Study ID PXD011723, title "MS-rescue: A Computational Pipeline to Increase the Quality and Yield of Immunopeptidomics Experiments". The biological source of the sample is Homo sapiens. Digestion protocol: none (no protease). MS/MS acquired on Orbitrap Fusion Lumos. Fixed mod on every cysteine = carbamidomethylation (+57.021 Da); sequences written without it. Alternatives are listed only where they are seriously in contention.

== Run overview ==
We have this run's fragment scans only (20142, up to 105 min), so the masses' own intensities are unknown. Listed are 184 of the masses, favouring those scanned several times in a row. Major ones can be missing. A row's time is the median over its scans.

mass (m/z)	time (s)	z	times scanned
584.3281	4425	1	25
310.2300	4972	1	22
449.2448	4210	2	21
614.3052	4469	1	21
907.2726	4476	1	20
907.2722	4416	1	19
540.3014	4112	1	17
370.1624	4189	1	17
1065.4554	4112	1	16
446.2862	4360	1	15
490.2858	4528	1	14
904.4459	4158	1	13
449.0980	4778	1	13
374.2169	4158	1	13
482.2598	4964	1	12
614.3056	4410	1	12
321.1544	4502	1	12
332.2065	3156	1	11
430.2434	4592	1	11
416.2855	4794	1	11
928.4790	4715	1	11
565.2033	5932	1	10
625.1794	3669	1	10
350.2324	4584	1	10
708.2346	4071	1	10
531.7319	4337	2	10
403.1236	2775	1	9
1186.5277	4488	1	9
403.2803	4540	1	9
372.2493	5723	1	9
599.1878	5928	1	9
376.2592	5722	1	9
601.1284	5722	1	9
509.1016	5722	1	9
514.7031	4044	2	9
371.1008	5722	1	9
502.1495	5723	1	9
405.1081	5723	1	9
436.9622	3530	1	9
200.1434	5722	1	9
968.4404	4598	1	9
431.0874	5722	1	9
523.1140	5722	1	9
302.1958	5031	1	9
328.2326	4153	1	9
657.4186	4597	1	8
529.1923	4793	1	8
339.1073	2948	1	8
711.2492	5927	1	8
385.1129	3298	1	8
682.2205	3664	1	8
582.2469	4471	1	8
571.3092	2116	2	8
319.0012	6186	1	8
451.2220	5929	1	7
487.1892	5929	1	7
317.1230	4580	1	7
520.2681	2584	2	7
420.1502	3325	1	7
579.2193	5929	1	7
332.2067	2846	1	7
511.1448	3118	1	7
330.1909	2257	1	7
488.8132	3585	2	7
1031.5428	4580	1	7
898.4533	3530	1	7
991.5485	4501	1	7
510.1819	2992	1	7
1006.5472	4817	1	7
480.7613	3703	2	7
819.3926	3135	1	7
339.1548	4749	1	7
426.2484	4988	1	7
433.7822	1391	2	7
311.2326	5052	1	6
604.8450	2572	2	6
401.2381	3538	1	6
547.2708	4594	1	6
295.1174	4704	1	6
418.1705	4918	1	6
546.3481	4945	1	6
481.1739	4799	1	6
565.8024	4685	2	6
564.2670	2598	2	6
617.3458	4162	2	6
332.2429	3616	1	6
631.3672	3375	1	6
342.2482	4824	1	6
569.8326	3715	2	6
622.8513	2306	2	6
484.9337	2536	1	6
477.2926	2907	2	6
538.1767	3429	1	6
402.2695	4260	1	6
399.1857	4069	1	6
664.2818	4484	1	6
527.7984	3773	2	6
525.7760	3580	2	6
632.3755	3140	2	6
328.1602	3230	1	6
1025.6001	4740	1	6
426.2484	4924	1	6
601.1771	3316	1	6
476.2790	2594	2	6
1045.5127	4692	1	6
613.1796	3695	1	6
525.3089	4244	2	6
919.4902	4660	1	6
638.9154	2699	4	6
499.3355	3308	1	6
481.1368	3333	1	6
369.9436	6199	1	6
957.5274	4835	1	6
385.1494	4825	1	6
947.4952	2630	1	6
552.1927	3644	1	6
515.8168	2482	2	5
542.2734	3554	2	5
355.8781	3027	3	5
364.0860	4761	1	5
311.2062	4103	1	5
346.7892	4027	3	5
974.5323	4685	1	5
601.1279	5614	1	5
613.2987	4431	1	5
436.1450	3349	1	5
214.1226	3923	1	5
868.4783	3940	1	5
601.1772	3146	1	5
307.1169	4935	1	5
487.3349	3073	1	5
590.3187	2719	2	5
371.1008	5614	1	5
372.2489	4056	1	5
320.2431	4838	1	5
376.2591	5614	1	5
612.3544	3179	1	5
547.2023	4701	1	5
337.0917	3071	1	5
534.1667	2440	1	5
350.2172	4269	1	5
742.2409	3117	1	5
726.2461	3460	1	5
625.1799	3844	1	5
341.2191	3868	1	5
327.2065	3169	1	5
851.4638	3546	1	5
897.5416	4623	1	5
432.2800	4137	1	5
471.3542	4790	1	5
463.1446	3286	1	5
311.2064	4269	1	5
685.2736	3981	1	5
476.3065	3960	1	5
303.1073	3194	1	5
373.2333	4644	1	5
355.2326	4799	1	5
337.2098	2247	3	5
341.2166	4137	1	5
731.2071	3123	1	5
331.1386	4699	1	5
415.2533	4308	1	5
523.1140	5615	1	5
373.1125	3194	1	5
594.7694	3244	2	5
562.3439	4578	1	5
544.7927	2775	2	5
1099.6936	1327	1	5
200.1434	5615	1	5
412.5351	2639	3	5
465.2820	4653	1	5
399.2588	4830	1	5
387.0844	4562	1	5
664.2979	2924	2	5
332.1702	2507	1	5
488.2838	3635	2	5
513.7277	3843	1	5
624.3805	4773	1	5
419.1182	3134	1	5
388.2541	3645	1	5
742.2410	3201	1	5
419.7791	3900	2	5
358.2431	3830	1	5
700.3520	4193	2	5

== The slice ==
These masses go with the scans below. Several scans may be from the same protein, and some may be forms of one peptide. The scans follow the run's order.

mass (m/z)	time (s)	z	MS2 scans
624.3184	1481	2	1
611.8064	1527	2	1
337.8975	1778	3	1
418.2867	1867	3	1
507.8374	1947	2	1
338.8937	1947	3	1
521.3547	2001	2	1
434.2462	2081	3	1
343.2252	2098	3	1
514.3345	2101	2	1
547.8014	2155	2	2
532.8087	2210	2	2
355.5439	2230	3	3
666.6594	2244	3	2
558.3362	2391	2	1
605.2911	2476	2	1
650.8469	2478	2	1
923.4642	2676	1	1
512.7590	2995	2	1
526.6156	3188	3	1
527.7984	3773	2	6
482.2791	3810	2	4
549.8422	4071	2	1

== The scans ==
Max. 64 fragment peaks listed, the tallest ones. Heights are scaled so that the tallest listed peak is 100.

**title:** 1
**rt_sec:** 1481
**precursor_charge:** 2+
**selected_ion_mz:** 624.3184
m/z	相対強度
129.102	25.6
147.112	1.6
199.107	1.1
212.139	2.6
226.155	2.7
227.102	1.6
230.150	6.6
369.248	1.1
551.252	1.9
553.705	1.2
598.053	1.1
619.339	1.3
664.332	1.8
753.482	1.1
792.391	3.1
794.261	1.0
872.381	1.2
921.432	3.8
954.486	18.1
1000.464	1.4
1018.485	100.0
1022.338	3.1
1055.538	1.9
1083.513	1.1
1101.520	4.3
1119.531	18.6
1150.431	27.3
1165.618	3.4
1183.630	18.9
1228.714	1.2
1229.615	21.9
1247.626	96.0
Call: KTPEQIM(ox)QEK (confidence 99%)
Source protein: Centromere protein H (CENPH, Q9H3R5)
Assigned peaks:
* 147.112 = y1 +K
* 551.252 = y4 +M(ox)QE
* 664.332 = y5 +I
* 792.391 = y6 +Q
* 921.432 = y7 +E
* 1018.485 = y8 +P
* 1119.531 = y9 +T
* 230.150 = b2 +KT
* 1101.520 = b9
* 129.102 = y1-H2O
* 954.486 = y8-CH4SO
* 1055.538 = y9-CH4SO
* 212.139 = b2-H2O
* 1083.513 = b9-H2O
* 1247.626 = precursor
* 199.107 = int(TP)
* 227.102 = int(PE)

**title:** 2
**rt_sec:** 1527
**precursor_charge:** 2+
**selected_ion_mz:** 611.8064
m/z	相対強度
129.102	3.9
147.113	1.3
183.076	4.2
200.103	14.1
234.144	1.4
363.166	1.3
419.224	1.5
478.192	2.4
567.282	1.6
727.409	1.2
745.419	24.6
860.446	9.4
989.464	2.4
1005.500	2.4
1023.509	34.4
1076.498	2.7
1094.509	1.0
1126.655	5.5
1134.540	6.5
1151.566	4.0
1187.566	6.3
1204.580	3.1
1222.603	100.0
Call: AQYDPTKNASK (confidence 99%)
Source protein: Tyrosine-protein kinase ITK/TSK (ITK, Q08881)
Assigned peaks:
* 147.113 = y1 +K
* 234.144 = y2 +S
* 419.224 = y4 +NA
* 745.419 = y7 +PTK
* 860.446 = y8 +D
* 1023.509 = y9 +Y
* 1151.566 = y10 +Q
* 200.103 = b2 +AQ
* 363.166 = b3 +Y
* 478.192 = b4 +D
* 989.464 = b9
* 1076.498 = b10 +S
* 129.102 = y1-H2O
* 727.409 = y7-H2O
* 1005.500 = y9-H2O
* 1134.540 = y10-NH3
* 567.282 = y10-H2O^2+
* 183.076 = b2-NH3
* 1222.603 = precursor

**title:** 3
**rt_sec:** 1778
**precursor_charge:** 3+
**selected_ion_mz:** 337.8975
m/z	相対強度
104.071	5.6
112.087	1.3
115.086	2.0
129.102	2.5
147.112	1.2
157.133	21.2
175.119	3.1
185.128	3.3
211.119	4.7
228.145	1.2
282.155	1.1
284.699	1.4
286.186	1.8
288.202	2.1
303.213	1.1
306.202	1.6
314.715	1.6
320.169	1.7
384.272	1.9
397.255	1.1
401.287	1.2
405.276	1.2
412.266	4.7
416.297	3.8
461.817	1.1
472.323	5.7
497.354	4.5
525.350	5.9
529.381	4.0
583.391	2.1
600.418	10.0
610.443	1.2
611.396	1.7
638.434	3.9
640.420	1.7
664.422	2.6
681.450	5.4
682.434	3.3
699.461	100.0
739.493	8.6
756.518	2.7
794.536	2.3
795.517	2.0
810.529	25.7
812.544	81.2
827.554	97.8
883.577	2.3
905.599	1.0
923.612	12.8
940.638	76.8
Call: ALARALIRK (confidence 99%)
Source protein: Antigen peptide transporter 1 (TAP1, Q03518)
Assigned peaks:
* 147.112 = y1 +K
* 303.213 = y2 +R
* 416.297 = y3 +I
* 529.381 = y4 +L
* 600.418 = y5 +A
* 756.518 = y6 +R
* 827.554 = y7 +A
* 940.638 = y8 +L
* 185.128 = b2 +AL
* 412.266 = b4 +AR
* 129.102 = y1-H2O
* 286.186 = y2-NH3
* 583.391 = y5-NH3
* 739.493 = y6-NH3
* 810.529 = y7-NH3
* 923.612 = y8-NH3
* 157.133 = a2
* 384.272 = a4
* 228.145 = int(AR)
* 112.087 = R-NH3 immonium

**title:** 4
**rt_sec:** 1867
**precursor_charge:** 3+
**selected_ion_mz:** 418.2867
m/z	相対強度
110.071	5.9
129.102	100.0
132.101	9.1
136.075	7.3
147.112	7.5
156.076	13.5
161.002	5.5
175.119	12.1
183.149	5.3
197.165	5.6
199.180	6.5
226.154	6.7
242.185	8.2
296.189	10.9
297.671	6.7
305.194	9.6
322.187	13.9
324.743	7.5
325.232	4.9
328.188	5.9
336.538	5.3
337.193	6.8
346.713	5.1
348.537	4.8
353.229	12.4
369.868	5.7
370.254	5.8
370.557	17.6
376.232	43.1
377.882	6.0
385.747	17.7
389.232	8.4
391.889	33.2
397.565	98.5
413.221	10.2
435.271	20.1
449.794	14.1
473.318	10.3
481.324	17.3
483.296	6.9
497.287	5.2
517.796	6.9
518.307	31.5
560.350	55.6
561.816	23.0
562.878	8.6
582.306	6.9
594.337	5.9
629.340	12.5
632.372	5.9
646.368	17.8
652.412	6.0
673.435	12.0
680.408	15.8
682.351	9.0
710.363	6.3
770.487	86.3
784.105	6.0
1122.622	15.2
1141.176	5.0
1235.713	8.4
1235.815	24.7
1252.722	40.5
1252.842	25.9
Call: KLLKPISGKLR (confidence 99%)
Source protein: Histone-lysine N-methyltransferase NSD2 (NSD2, O96028)
Assigned peaks:
* 175.119 = y1 +R
* 473.318 = y4 +GKL
* 560.350 = y5 +S
* 673.435 = y6 +I
* 770.487 = y7 +P
* 385.747 = y7^2+
* 449.794 = y8^2+ +K
* 562.878 = y10^2+ +LL
* 242.185 = b2 +KL
* 1252.842 = precursor

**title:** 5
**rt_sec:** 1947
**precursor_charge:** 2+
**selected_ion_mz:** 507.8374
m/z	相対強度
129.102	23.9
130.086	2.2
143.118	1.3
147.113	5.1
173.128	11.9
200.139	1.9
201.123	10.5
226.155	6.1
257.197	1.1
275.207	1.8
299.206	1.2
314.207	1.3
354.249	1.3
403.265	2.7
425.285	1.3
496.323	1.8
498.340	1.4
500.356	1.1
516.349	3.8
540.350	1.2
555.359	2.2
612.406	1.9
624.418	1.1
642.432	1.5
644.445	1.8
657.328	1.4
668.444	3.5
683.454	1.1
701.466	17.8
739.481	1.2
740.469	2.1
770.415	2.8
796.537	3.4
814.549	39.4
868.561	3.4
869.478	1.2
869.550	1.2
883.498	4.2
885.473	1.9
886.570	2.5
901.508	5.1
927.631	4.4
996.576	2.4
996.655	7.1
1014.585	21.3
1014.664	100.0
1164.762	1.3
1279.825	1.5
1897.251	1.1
Call: SLLGKIGAKK (confidence 99%)
Source protein: Craniofacial development protein 1 (CFDP1, Q9UEE9)
Assigned peaks:
* 147.113 = y1 +K
* 275.207 = y2 +K
* 403.265 = y4 +GA
* 516.349 = y5 +I
* 644.445 = y6 +K
* 701.466 = y7 +G
* 814.549 = y8 +L
* 927.631 = y9 +L
* 201.123 = b2 +SL
* 314.207 = b3 +L
* 612.406 = b6 +GKI
* 740.469 = b8 +GA
* 868.561 = b9 +K
* 129.102 = y1-H2O
* 130.086 = y1-NH3
* 257.197 = y2-H2O
* 173.128 = a2
* 1014.664 = precursor
* 299.206 = int(LGK)

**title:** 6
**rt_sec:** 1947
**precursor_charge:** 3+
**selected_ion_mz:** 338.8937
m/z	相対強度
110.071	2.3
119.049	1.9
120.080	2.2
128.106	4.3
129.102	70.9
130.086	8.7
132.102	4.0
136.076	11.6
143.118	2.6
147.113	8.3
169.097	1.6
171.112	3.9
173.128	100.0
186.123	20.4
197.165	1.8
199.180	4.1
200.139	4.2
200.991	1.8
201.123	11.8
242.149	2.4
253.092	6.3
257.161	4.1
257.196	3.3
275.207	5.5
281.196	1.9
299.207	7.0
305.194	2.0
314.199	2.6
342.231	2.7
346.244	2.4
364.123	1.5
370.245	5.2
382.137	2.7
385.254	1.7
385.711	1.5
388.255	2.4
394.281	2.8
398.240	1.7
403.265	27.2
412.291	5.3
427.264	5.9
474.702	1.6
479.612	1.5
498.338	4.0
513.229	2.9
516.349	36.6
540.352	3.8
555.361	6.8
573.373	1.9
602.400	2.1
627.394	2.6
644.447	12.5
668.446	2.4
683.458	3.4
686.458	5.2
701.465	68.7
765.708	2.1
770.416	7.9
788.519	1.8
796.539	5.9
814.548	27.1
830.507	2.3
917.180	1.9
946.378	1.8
The same neutral mass as scan 5, in a different charge state and at about the same time. Shared peaks include that scan's b2, y1, y2, y4, y5, y6, y7 and y8.
Call: SLLGKIGAKK (confidence 99%)
Source protein: Craniofacial development protein 1 (CFDP1, Q9UEE9)
Assigned peaks:
* 147.113 = y1 +K
* 275.207 = y2 +K
* 346.244 = y3 +A
* 403.265 = y4 +G
* 516.349 = y5 +I
* 644.447 = y6 +K
* 701.465 = y7 +G
* 814.548 = y8 +L
* 201.123 = b2 +SL
* 129.102 = y1-H2O
* 130.086 = y1-NH3
* 257.196 = y2-H2O
* 385.254 = y4-H2O
* 173.128 = a2
* 143.118 = int(LG-CO)
* 171.112 = int(LG)
* 186.123 = int(GK)
* 200.139 = int(AK)
* 242.149 = int(IGA)
* 257.161 = int(GAK)
* 299.207 = int(LGK)
* 370.245 = int(KIGA)
* 412.291 = int(LLGK)

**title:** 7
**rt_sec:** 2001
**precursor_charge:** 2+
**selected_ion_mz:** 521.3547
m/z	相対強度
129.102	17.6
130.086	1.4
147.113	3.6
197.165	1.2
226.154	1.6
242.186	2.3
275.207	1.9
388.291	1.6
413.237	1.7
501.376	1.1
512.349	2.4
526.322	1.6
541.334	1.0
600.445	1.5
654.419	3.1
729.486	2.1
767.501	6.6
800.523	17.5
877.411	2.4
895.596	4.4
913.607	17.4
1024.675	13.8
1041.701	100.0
Call: KLAEVILKK (confidence 99%)
Source protein: Histone deacetylase 7 (HDAC7, Q8WUI4)
Assigned peaks:
* 147.113 = y1 +K
* 275.207 = y2 +K
* 388.291 = y3 +L
* 501.376 = y4 +I
* 600.445 = y5 +V
* 729.486 = y6 +E
* 800.523 = y7 +A
* 913.607 = y8 +L
* 242.186 = b2 +KL
* 541.334 = b5 +AEV
* 654.419 = b6 +I
* 767.501 = b7 +L
* 895.596 = b8 +K
* 129.102 = y1-H2O
* 130.086 = y1-NH3
* 512.349 = precursor-H2O^2+
* 1041.701 = precursor
* 413.237 = int(LAEV)

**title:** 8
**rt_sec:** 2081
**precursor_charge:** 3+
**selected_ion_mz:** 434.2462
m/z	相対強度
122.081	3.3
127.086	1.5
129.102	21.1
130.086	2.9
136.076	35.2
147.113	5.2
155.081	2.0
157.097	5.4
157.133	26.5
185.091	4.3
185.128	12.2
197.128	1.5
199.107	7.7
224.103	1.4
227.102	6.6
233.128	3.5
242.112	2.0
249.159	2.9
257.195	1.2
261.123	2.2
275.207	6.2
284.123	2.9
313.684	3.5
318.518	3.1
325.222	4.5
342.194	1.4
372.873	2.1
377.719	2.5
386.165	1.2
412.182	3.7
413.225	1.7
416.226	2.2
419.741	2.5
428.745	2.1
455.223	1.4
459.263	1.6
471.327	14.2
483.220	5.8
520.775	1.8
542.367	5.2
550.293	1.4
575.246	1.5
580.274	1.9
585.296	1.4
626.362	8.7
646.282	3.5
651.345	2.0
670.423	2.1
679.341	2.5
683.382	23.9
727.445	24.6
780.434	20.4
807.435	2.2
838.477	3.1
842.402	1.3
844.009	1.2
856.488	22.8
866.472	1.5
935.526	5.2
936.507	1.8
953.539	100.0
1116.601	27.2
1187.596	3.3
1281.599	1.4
Call: ALYPEGQAPVKK (confidence 99%)
Source protein: Transgelin-2 (TAGLN2, P37802)
Assigned peaks:
* 147.113 = y1 +K
* 275.207 = y2 +K
* 471.327 = y4 +PV
* 542.367 = y5 +A
* 670.423 = y6 +Q
* 727.445 = y7 +G
* 856.488 = y8 +E
* 428.745 = y8^2+
* 953.539 = y9 +P
* 318.518 = y9^3+
* 1116.601 = y10 +Y
* 372.873 = y10^3+
* 185.128 = b2 +AL
* 129.102 = y1-H2O
* 130.086 = y1-NH3
* 257.195 = y2-H2O
* 838.477 = y8-H2O
* 419.741 = y8-H2O^2+
* 935.526 = y9-H2O
* 936.507 = y9-NH3
* 550.293 = y10-NH3^2+
* 157.133 = a2
* 197.128 = int(PV)
* 199.107 = int(PE-CO)
* 227.102 = int(PE)
* 233.128 = int(YP-CO)
* 261.123 = int(YP)
* 284.123 = int(PEG)
* 325.222 = int(PVK)
* 386.165 = int(EGQA)
* 412.182 = int(PEGQ)
* 483.220 = int(PEGQA)
* 580.274 = int(PEGQAP)
* 136.076 = Y immonium
Probable co-eluting peptide: SPGPSRPGL, charge 2, m/z 434.24; its peaks: b2 185.091, b3 242.112, y6 626.362, y7 683.382, y8 780.434

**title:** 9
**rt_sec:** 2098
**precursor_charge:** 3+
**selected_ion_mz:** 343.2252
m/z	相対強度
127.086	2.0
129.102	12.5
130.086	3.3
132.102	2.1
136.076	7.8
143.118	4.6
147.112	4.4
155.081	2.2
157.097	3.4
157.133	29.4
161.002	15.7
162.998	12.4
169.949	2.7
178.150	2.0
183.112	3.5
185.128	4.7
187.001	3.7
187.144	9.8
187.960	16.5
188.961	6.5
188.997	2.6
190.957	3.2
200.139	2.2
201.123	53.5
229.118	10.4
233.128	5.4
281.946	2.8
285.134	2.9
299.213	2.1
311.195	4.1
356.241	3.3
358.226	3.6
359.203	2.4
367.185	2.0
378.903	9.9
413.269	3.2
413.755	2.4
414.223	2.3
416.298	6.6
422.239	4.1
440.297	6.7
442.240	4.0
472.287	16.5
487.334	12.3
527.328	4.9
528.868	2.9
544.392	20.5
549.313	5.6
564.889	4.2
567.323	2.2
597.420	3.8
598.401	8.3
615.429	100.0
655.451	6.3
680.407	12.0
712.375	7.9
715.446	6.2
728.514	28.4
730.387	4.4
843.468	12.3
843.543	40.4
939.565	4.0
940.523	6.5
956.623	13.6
Call: ALDIAKRLK (confidence 99%)
Source protein: Arf-GAP with SH3 domain, ANK repeat and PH domain-containing protein 1 (ASAP1, Q9ULH1)
Assigned peaks:
* 147.112 = y1 +K
* 416.298 = y3 +RL
* 544.392 = y4 +K
* 615.429 = y5 +A
* 728.514 = y6 +I
* 843.543 = y7 +D
* 956.623 = y8 +L
* 185.128 = b2 +AL
* 129.102 = y1-H2O
* 130.086 = y1-NH3
* 200.139 = y3-NH3^2+
* 598.401 = y5-NH3
* 413.269 = y7-H2O^2+
* 157.133 = a2
* 201.123 = int(LD-CO)
* 229.118 = int(LD)
* 356.241 = int(AKR)

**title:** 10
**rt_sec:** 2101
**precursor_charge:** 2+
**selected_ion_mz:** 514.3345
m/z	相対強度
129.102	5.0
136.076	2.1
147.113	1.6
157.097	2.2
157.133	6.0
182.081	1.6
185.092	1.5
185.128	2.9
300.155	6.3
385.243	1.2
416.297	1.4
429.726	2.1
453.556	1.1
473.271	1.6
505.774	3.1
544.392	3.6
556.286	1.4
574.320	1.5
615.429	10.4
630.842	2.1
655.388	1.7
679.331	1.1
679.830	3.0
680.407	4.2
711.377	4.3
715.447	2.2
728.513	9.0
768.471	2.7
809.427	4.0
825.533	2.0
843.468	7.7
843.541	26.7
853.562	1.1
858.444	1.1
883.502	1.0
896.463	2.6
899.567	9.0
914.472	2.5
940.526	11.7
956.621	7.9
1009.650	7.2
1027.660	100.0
Same neutral mass as scan 9, in a different charge state and at about the same time. Shared peaks include that scan's b2, y1, y3, y4, y5, y6, y7 and y8.
Call: ALDIAKRLK (confidence 99%)
Source protein: Arf-GAP with SH3 domain, ANK repeat and PH domain-containing protein 1 (ASAP1, Q9ULH1)
Assigned peaks:
* 147.113 = y1 +K
* 416.297 = y3 +RL
* 544.392 = y4 +K
* 615.429 = y5 +A
* 728.513 = y6 +I
* 843.541 = y7 +D
* 956.621 = y8 +L
* 185.128 = b2 +AL
* 300.155 = b3 +D
* 768.471 = b7
* 129.102 = y1-H2O
* 825.533 = y7-H2O
* 157.133 = a2
* 1027.660 = precursor
Probable co-eluting peptide: GLFHTPTQK, charge 2, m/z 514.78; its peaks: y4 473.271, b5 556.286, y5 574.320, y6 711.377, y7 858.444

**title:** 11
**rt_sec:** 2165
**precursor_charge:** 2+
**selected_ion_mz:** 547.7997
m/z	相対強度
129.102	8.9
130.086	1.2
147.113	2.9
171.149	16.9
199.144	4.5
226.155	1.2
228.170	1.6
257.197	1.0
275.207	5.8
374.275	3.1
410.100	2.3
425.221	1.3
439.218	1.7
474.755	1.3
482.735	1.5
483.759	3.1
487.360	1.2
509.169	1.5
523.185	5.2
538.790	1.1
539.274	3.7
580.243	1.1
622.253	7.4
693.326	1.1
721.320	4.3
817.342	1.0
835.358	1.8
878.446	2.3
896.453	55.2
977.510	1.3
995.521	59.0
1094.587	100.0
Call: not identified

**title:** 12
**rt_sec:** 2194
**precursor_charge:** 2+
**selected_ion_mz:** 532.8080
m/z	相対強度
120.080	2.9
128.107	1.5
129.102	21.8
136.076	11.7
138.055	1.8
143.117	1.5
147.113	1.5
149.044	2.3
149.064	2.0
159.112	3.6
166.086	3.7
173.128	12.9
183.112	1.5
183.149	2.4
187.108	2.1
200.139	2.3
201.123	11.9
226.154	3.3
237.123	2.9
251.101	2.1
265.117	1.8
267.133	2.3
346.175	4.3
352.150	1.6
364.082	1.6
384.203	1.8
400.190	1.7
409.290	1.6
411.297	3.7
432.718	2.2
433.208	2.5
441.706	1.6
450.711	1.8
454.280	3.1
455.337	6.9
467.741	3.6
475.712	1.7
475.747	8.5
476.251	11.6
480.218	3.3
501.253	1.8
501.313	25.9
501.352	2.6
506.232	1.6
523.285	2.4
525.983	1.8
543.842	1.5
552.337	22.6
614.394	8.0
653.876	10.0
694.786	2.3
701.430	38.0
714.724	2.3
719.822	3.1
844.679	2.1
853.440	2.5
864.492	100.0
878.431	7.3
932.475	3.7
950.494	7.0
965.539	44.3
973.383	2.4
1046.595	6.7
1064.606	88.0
Call: VTYSLPRTK (confidence 99%)
Source protein: BUD13 homolog (BUD13, Q9BRD0)
Assigned peaks:
* 147.113 = y1 +K
* 501.313 = y4 +PRT
* 614.394 = y5 +L
* 701.430 = y6 +S
* 864.492 = y7 +Y
* 965.539 = y8 +T
* 201.123 = b2 +VT
* 129.102 = y1-H2O
* 183.112 = b2-H2O
* 346.175 = b3-H2O
* 433.208 = b4-H2O
* 173.128 = a2
* 1064.606 = precursor
* 237.123 = int(TY-CO)
* 251.101 = int(YS)
* 265.117 = int(TY)
* 352.150 = int(TYS)
* 454.280 = int(SLPR)
* 136.076 = Y immonium

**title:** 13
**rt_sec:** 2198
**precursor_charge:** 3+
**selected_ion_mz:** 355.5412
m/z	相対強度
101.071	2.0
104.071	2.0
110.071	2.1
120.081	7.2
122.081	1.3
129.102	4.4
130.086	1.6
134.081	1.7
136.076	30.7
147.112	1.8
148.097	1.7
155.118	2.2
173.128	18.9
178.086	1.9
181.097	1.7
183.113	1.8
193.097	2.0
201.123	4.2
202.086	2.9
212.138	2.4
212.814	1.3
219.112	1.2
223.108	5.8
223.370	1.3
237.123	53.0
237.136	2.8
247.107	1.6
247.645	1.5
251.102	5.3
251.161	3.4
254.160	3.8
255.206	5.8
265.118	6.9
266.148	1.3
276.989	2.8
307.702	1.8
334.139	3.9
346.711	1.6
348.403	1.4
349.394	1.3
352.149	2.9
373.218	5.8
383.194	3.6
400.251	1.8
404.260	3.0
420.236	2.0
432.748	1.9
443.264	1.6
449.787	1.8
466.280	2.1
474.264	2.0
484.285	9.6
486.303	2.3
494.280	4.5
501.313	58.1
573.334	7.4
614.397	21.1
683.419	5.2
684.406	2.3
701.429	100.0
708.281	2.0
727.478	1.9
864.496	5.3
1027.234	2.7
Same neutral mass as scan 12, in a different charge state and at about the same time. The peaks in common include that scan's b2, y1, y4, y5, y6 and y7.
Call: VTYSLPRTK (confidence 99%)
Source protein: BUD13 homolog (BUD13, Q9BRD0)
Assigned peaks:
* 147.112 = y1 +K
* 404.260 = y3 +RT
* 501.313 = y4 +P
* 251.161 = y4^2+
* 614.397 = y5 +L
* 307.702 = y5^2+
* 701.429 = y6 +S
* 864.496 = y7 +Y
* 432.748 = y7^2+
* 201.123 = b2 +VT
* 129.102 = y1-H2O
* 130.086 = y1-NH3
* 484.285 = y4-NH3
* 683.419 = y6-H2O
* 684.406 = y6-NH3
* 474.264 = y8-H2O^2+
* 183.113 = b2-H2O
* 173.128 = a2
* 223.108 = int(YS-CO)
* 237.123 = int(TY-CO)
* 247.107 = int(TY-H2O)
* 251.102 = int(YS)
* 254.160 = int(PR)
* 265.118 = int(TY)
* 334.139 = int(TYS-H2O)
* 352.149 = int(TYS)
* 136.076 = Y immonium

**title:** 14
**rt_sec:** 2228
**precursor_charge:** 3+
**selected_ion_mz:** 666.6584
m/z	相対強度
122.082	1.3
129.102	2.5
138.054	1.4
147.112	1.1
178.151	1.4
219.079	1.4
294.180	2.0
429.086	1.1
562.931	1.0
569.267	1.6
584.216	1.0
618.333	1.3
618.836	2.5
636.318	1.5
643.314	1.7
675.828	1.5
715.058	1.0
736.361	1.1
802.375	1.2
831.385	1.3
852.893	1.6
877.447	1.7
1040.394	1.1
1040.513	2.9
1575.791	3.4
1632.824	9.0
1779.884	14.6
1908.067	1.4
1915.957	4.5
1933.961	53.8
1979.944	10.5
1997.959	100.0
Call: AM(ox)FGPKGFGRGGAESHTFK (confidence 90%)
Source protein: Cysteine-rich protein 1 (CRIP1, P50238)
Assigned peaks:
* 147.112 = y1 +K
* 294.180 = y2 +F
* 675.828 = y13^2+
* 1575.791 = y15 +PK
* 1632.824 = y16 +G
* 1779.884 = y17 +F
* 219.079 = b2 +AM(ox)
* 802.375 = b16^2+
* 852.893 = b17^2+ +T
* 129.102 = y1-H2O
* 1997.959 = precursor

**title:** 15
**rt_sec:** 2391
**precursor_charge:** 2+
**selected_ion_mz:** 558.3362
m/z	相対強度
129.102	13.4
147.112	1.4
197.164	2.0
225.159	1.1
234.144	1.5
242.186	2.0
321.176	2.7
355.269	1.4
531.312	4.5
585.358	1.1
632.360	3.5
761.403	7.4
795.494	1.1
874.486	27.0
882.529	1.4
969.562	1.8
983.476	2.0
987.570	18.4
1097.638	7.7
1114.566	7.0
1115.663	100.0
Call: KLLETPISSK (confidence 99%)
Source protein: Centrosomal protein of 152 kDa (CEP152, O94986)
Assigned peaks:
* 147.112 = y1 +K
* 234.144 = y2 +S
* 321.176 = y3 +S
* 531.312 = y5 +PI
* 632.360 = y6 +T
* 761.403 = y7 +E
* 874.486 = y8 +L
* 987.570 = y9 +L
* 242.186 = b2 +KL
* 355.269 = b3 +L
* 585.358 = b5 +ET
* 795.494 = b7 +PI
* 882.529 = b8 +S
* 969.562 = b9 +S
* 129.102 = y1-H2O
* 225.159 = b2-NH3
* 1115.663 = precursor

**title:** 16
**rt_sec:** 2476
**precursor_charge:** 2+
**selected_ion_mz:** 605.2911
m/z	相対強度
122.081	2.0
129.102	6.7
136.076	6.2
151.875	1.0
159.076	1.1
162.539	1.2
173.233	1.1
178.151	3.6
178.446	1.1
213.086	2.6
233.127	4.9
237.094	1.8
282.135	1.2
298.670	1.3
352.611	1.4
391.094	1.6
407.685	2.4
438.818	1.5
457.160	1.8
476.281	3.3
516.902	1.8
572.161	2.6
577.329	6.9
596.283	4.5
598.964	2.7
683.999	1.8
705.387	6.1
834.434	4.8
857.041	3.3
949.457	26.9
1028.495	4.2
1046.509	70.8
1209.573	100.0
Call: YPDEQTSRTL (confidence 99%)
Source protein: Ras/Rap GTPase-activating protein SynGAP (SYNGAP1, Q96PV0)
Assigned peaks:
* 476.281 = y4
* 577.329 = y5 +T
* 705.387 = y6 +Q
* 834.434 = y7 +E
* 949.457 = y8 +D
* 1046.509 = y9 +P
* 1028.495 = y9-H2O
* 233.127 = a2
* 596.283 = precursor-H2O^2+
* 1209.573 = precursor
* 213.086 = int(PD)
* 136.076 = Y immonium

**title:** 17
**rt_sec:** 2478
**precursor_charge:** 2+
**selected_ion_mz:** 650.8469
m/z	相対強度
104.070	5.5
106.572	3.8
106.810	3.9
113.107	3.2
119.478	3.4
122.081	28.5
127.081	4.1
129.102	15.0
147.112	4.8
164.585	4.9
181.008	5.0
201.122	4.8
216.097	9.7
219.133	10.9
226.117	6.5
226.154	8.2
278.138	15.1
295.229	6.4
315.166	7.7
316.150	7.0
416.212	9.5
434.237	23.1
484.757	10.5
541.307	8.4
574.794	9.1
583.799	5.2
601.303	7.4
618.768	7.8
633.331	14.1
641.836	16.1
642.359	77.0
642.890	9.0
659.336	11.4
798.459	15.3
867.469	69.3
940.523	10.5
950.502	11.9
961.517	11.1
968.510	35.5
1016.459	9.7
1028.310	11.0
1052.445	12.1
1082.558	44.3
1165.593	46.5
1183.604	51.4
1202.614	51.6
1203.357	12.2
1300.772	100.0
Call: SPRISTPQTNTV (confidence 95%)
Source protein: WW domain-containing adapter protein with coiled-coil (WAC, Q9BTA9)
Assigned peaks:
* 219.133 = y2 +TV
* 659.336 = y6
* 541.307 = b5
* 642.359 = b6 +T
* 867.469 = b8 +PQ
* 434.237 = b8^2+
* 968.510 = b9 +T
* 484.757 = b9^2+
* 1082.558 = b10 +N
* 1183.604 = b11 +T
* 201.122 = y2-H2O
* 315.166 = y3-H2O
* 316.150 = y3-NH3
* 416.212 = y4-H2O
* 950.502 = b9-H2O
* 1165.593 = b11-H2O
* 583.799 = b11-NH3^2+
* 940.523 = a9
* 641.836 = precursor-H2O^2+
* 216.097 = int(TN)
* 226.117 = int(PQ)

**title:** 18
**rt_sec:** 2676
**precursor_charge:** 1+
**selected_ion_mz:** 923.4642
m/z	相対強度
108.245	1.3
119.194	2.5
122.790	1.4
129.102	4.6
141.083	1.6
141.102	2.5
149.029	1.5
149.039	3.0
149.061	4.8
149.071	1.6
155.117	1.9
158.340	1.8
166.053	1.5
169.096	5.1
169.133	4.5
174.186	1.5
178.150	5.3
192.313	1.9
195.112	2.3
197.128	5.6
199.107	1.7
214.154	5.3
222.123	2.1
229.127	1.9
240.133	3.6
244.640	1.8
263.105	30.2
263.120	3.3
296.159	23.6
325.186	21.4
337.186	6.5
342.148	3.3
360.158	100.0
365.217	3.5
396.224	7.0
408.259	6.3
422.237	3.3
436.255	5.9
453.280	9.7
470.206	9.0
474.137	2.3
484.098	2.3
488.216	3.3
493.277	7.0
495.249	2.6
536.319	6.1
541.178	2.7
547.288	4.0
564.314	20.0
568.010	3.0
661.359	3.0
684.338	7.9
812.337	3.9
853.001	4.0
Call: APAPVQPPM(ox) (confidence 99%)
Source protein: AT-rich interactive domain-containing protein 1A (ARID1A, O14497)
Assigned peaks:
* 166.053 = y1 +M(ox)
* 263.105 = y2 +P
* 360.158 = y3 +P
* 488.216 = y4 +Q
* 684.338 = y6 +PV
* 169.096 = b2 +AP
* 240.133 = b3 +A
* 337.186 = b4 +P
* 436.255 = b5 +V
* 564.314 = b6 +Q
* 661.359 = b7 +P
* 199.107 = y2-CH4SO
* 296.159 = y3-CH4SO
* 342.148 = y3-H2O
* 470.206 = y4-H2O
* 547.288 = b6-NH3
* 141.102 = a2
* 408.259 = a5
* 536.319 = a6
* 169.133 = int(PV-CO)
* 195.112 = int(PP)
* 197.128 = int(PV)
* 325.186 = int(PVQ)
* 365.217 = int(PAPV)
* 396.224 = int(APVQ)
* 422.237 = int(PVQP)
* 493.277 = int(PAPVQ)

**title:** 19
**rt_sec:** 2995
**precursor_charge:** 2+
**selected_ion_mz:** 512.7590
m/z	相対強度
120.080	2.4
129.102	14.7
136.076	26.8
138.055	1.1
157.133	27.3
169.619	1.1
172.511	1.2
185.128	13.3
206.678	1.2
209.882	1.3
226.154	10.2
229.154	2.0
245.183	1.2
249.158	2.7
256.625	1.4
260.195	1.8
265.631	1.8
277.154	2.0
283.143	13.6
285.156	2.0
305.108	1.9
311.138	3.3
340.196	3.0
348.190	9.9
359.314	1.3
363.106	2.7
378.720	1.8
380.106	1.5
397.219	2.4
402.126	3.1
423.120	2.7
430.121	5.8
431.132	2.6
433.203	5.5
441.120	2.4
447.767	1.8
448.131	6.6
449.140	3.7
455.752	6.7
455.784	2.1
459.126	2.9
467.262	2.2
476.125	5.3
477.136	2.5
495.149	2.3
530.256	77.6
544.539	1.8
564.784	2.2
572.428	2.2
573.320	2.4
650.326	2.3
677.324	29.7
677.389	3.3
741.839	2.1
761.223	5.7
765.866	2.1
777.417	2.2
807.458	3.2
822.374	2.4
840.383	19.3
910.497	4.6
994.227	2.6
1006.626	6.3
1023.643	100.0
Call: ALYFPKNGD (confidence 99%)
Source protein: Phosphatidate phosphatase LPIN1 (LPIN1, Q14693)
Assigned peaks:
* 305.108 = y3 +NGD
* 433.203 = y4 +K
* 530.256 = y5 +P
* 265.631 = y5^2+
* 677.324 = y6 +F
* 840.383 = y7 +Y
* 185.128 = b2 +AL
* 348.190 = b3 +Y
* 256.625 = y5-H2O^2+
* 822.374 = y7-H2O
* 157.133 = a2
* 226.154 = int(PK)
* 249.158 = int(LY-CO)
* 277.154 = int(LY)
* 283.143 = int(YF-CO)
* 311.138 = int(YF)
* 340.196 = int(PKN)
* 397.219 = int(PKNG)
* 120.080 = F immonium
* 136.076 = Y immonium

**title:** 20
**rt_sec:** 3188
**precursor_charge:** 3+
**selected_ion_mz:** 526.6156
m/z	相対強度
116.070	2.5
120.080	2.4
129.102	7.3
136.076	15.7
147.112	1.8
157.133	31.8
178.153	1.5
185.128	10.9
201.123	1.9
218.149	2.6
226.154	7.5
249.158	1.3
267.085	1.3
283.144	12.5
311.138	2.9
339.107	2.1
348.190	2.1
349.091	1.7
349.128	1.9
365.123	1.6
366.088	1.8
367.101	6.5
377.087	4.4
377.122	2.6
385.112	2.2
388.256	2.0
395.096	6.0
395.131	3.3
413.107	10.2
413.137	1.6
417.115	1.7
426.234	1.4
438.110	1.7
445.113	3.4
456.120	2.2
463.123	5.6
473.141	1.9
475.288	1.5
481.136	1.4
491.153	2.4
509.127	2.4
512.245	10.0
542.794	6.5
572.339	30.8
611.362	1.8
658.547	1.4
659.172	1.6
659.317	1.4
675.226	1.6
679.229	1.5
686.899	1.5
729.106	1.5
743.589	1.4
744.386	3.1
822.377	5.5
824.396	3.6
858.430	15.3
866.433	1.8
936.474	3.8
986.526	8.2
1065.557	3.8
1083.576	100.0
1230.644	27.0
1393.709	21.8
Compared with scan 19, the neutral mass is about 553.32 Da heavier. Shared peaks include scan 19's b2 and b3. Moved by the same mass: that scan's y3 to 858.430 (y9 here), y4 to 986.526 (y10 here), y5 to 1083.576 (y11 here), y6 to 1230.644 (y12 here), y7 to 1393.709 (y13 here).
Call: ALYFPKNGDPSGLAK (confidence 99%)
Source protein: Phosphatidate phosphatase LPIN1 (LPIN1, Q14693)
Assigned peaks:
* 147.112 = y1 +K
* 218.149 = y2 +A
* 388.256 = y4 +GL
* 475.288 = y5 +S
* 572.339 = y6 +P
* 744.386 = y8 +GD
* 858.430 = y9 +N
* 986.526 = y10 +K
* 1083.576 = y11 +P
* 1230.644 = y12 +F
* 1393.709 = y13 +Y
* 185.128 = b2 +AL
* 348.190 = b3 +Y
* 129.102 = y1-H2O
* 201.123 = y2-NH3
* 1065.557 = y11-H2O
* 157.133 = a2
* 226.154 = int(PK)
* 283.144 = int(YF-CO)
* 311.138 = int(YF)
* 426.234 = int(PSGLA)
* 512.245 = int(PKNGD)
* 120.080 = F immonium
* 136.076 = Y immonium

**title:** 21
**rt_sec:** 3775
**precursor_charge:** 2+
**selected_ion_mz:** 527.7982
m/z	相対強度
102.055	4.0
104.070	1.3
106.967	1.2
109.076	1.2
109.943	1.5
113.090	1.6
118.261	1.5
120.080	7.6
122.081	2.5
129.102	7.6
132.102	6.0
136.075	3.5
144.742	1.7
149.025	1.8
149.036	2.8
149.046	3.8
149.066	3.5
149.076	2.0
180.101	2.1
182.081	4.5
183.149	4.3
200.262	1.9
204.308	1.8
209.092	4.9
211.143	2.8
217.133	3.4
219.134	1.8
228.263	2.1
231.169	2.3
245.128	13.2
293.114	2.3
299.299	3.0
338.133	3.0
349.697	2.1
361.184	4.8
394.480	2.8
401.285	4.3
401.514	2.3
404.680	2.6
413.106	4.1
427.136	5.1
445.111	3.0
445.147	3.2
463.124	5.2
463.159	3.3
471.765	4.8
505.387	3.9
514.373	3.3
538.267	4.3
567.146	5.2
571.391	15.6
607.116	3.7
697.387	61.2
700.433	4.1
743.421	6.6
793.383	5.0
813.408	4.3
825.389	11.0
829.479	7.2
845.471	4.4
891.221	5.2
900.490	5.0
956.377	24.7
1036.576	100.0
Call: QPEEGLRLL (confidence 90%)
Source protein: Condensin-2 complex subunit G2 (NCAPG2, Q86XI2)
Assigned peaks:
* 132.102 = y1 +L
* 401.285 = y3 +RL
* 514.373 = y4 +L
* 571.391 = y5 +G
* 700.433 = y6 +E
* 829.479 = y7 +E
* 209.092 = b2-NH3
* 338.133 = b3-NH3
* 793.383 = b7-NH3
* 102.055 = E immonium

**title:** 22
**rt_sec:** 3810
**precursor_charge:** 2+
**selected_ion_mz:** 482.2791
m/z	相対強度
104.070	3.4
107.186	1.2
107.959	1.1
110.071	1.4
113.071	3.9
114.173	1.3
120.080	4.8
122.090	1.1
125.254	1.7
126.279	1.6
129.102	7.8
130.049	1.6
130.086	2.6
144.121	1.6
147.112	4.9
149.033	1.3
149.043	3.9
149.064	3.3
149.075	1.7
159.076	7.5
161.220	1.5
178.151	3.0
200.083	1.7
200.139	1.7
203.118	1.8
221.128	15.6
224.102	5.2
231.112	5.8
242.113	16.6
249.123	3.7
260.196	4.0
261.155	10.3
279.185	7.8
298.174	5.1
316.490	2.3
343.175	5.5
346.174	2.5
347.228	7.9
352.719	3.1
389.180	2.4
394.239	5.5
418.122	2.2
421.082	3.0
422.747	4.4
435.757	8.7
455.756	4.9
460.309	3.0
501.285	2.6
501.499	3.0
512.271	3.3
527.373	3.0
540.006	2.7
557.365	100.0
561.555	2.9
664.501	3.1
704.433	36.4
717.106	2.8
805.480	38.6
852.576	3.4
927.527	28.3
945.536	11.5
Call: GTTFPLSLK (confidence 99%)
Source protein: PAS domain-containing serine/threonine-protein kinase (PASK, Q96RG2)
Assigned peaks:
* 147.112 = y1 +K
* 260.196 = y2 +L
* 347.228 = y3 +S
* 460.309 = y4 +L
* 557.365 = y5 +P
* 279.185 = y5^2+
* 704.433 = y6 +F
* 352.719 = y6^2+
* 805.480 = y7 +T
* 159.076 = b2 +GT
* 129.102 = y1-H2O
* 130.086 = y1-NH3
* 394.239 = y7-H2O^2+
* 242.113 = b3-H2O
* 389.180 = b4-H2O
* 221.128 = int(TF-CO)
* 231.112 = int(TF-H2O)
* 249.123 = int(TF)
* 298.174 = int(PLS)
* 346.174 = int(TFP)
* 120.080 = F immonium

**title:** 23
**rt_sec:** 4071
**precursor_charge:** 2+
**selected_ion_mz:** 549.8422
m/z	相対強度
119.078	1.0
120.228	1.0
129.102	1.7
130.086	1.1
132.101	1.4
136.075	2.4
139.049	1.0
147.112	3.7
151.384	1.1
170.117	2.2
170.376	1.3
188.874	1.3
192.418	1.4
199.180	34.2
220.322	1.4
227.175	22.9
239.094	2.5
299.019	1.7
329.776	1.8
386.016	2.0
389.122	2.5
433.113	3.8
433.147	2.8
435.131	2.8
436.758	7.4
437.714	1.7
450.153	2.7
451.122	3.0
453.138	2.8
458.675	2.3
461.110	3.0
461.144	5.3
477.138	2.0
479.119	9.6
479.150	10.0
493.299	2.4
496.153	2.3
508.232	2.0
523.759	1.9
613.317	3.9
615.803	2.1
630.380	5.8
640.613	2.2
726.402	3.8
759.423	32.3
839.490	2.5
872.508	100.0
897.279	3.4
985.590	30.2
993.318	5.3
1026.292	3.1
Call: ILLEEQLIK (confidence 99%)
Source protein: Tyrosine-protein kinase ITK/TSK (ITK, Q08881)
Assigned peaks:
* 147.112 = y1 +K
* 630.380 = y5
* 759.423 = y6 +E
* 872.508 = y7 +L
* 436.758 = y7^2+
* 985.590 = y8 +L
* 493.299 = y8^2+
* 227.175 = b2 +IL
* 726.402 = b6
* 839.490 = b7 +L
* 129.102 = y1-H2O
* 130.086 = y1-NH3
* 199.180 = a2

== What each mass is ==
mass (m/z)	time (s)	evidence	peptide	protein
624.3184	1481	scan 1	KTPEQIM(ox)QEK	CENPH
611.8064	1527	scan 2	AQYDPTKNASK	ITK
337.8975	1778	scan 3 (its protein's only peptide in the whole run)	ALARALIRK	TAP1 (rests on one peptide)
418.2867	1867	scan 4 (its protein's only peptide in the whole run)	KLLKPISGKLR	NSD2 (rests on one peptide)
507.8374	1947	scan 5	SLLGKIGAKK	CFDP1
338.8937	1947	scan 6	SLLGKIGAKK	CFDP1
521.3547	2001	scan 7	KLAEVILKK	HDAC7
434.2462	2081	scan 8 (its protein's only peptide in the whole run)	ALYPEGQAPVKK	TAGLN2 (rests on one peptide)
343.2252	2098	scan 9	ALDIAKRLK	ASAP1
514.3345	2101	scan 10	ALDIAKRLK	ASAP1
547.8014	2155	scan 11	unassigned	-
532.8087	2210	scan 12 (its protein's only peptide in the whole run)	VTYSLPRTK	BUD13 (rests on one peptide)
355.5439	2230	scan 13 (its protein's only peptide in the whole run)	VTYSLPRTK	BUD13 (rests on one peptide)
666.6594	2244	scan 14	AM(ox)FGPKGFGRGGAESHTFK	CRIP1
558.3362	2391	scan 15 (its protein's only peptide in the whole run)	KLLETPISSK	CEP152 (rests on one peptide)
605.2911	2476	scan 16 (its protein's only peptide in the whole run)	YPDEQTSRTL	SYNGAP1 (rests on one peptide)
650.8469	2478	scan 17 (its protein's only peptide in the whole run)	SPRISTPQTNTV	WAC (rests on one peptide)
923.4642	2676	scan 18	APAPVQPPM(ox)	ARID1A
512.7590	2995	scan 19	ALYFPKNGD	LPIN1
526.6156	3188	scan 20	ALYFPKNGDPSGLAK	LPIN1
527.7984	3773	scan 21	QPEEGLRLL	NCAPG2
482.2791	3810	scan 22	GTTFPLSLK	PASK
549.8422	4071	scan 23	ILLEEQLIK	ITK

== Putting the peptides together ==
- Scans 2 and 23: 2 peptides of Tyrosine-protein kinase ITK/TSK (ITK, Q08881). These scans cover residues 5-13 and 144-154 of its 620 residues.
- Scans 19 and 20: 2 peptides of Phosphatidate phosphatase LPIN1 (LPIN1, Q14693). These scans cover residues 411-425 of its 890 residues.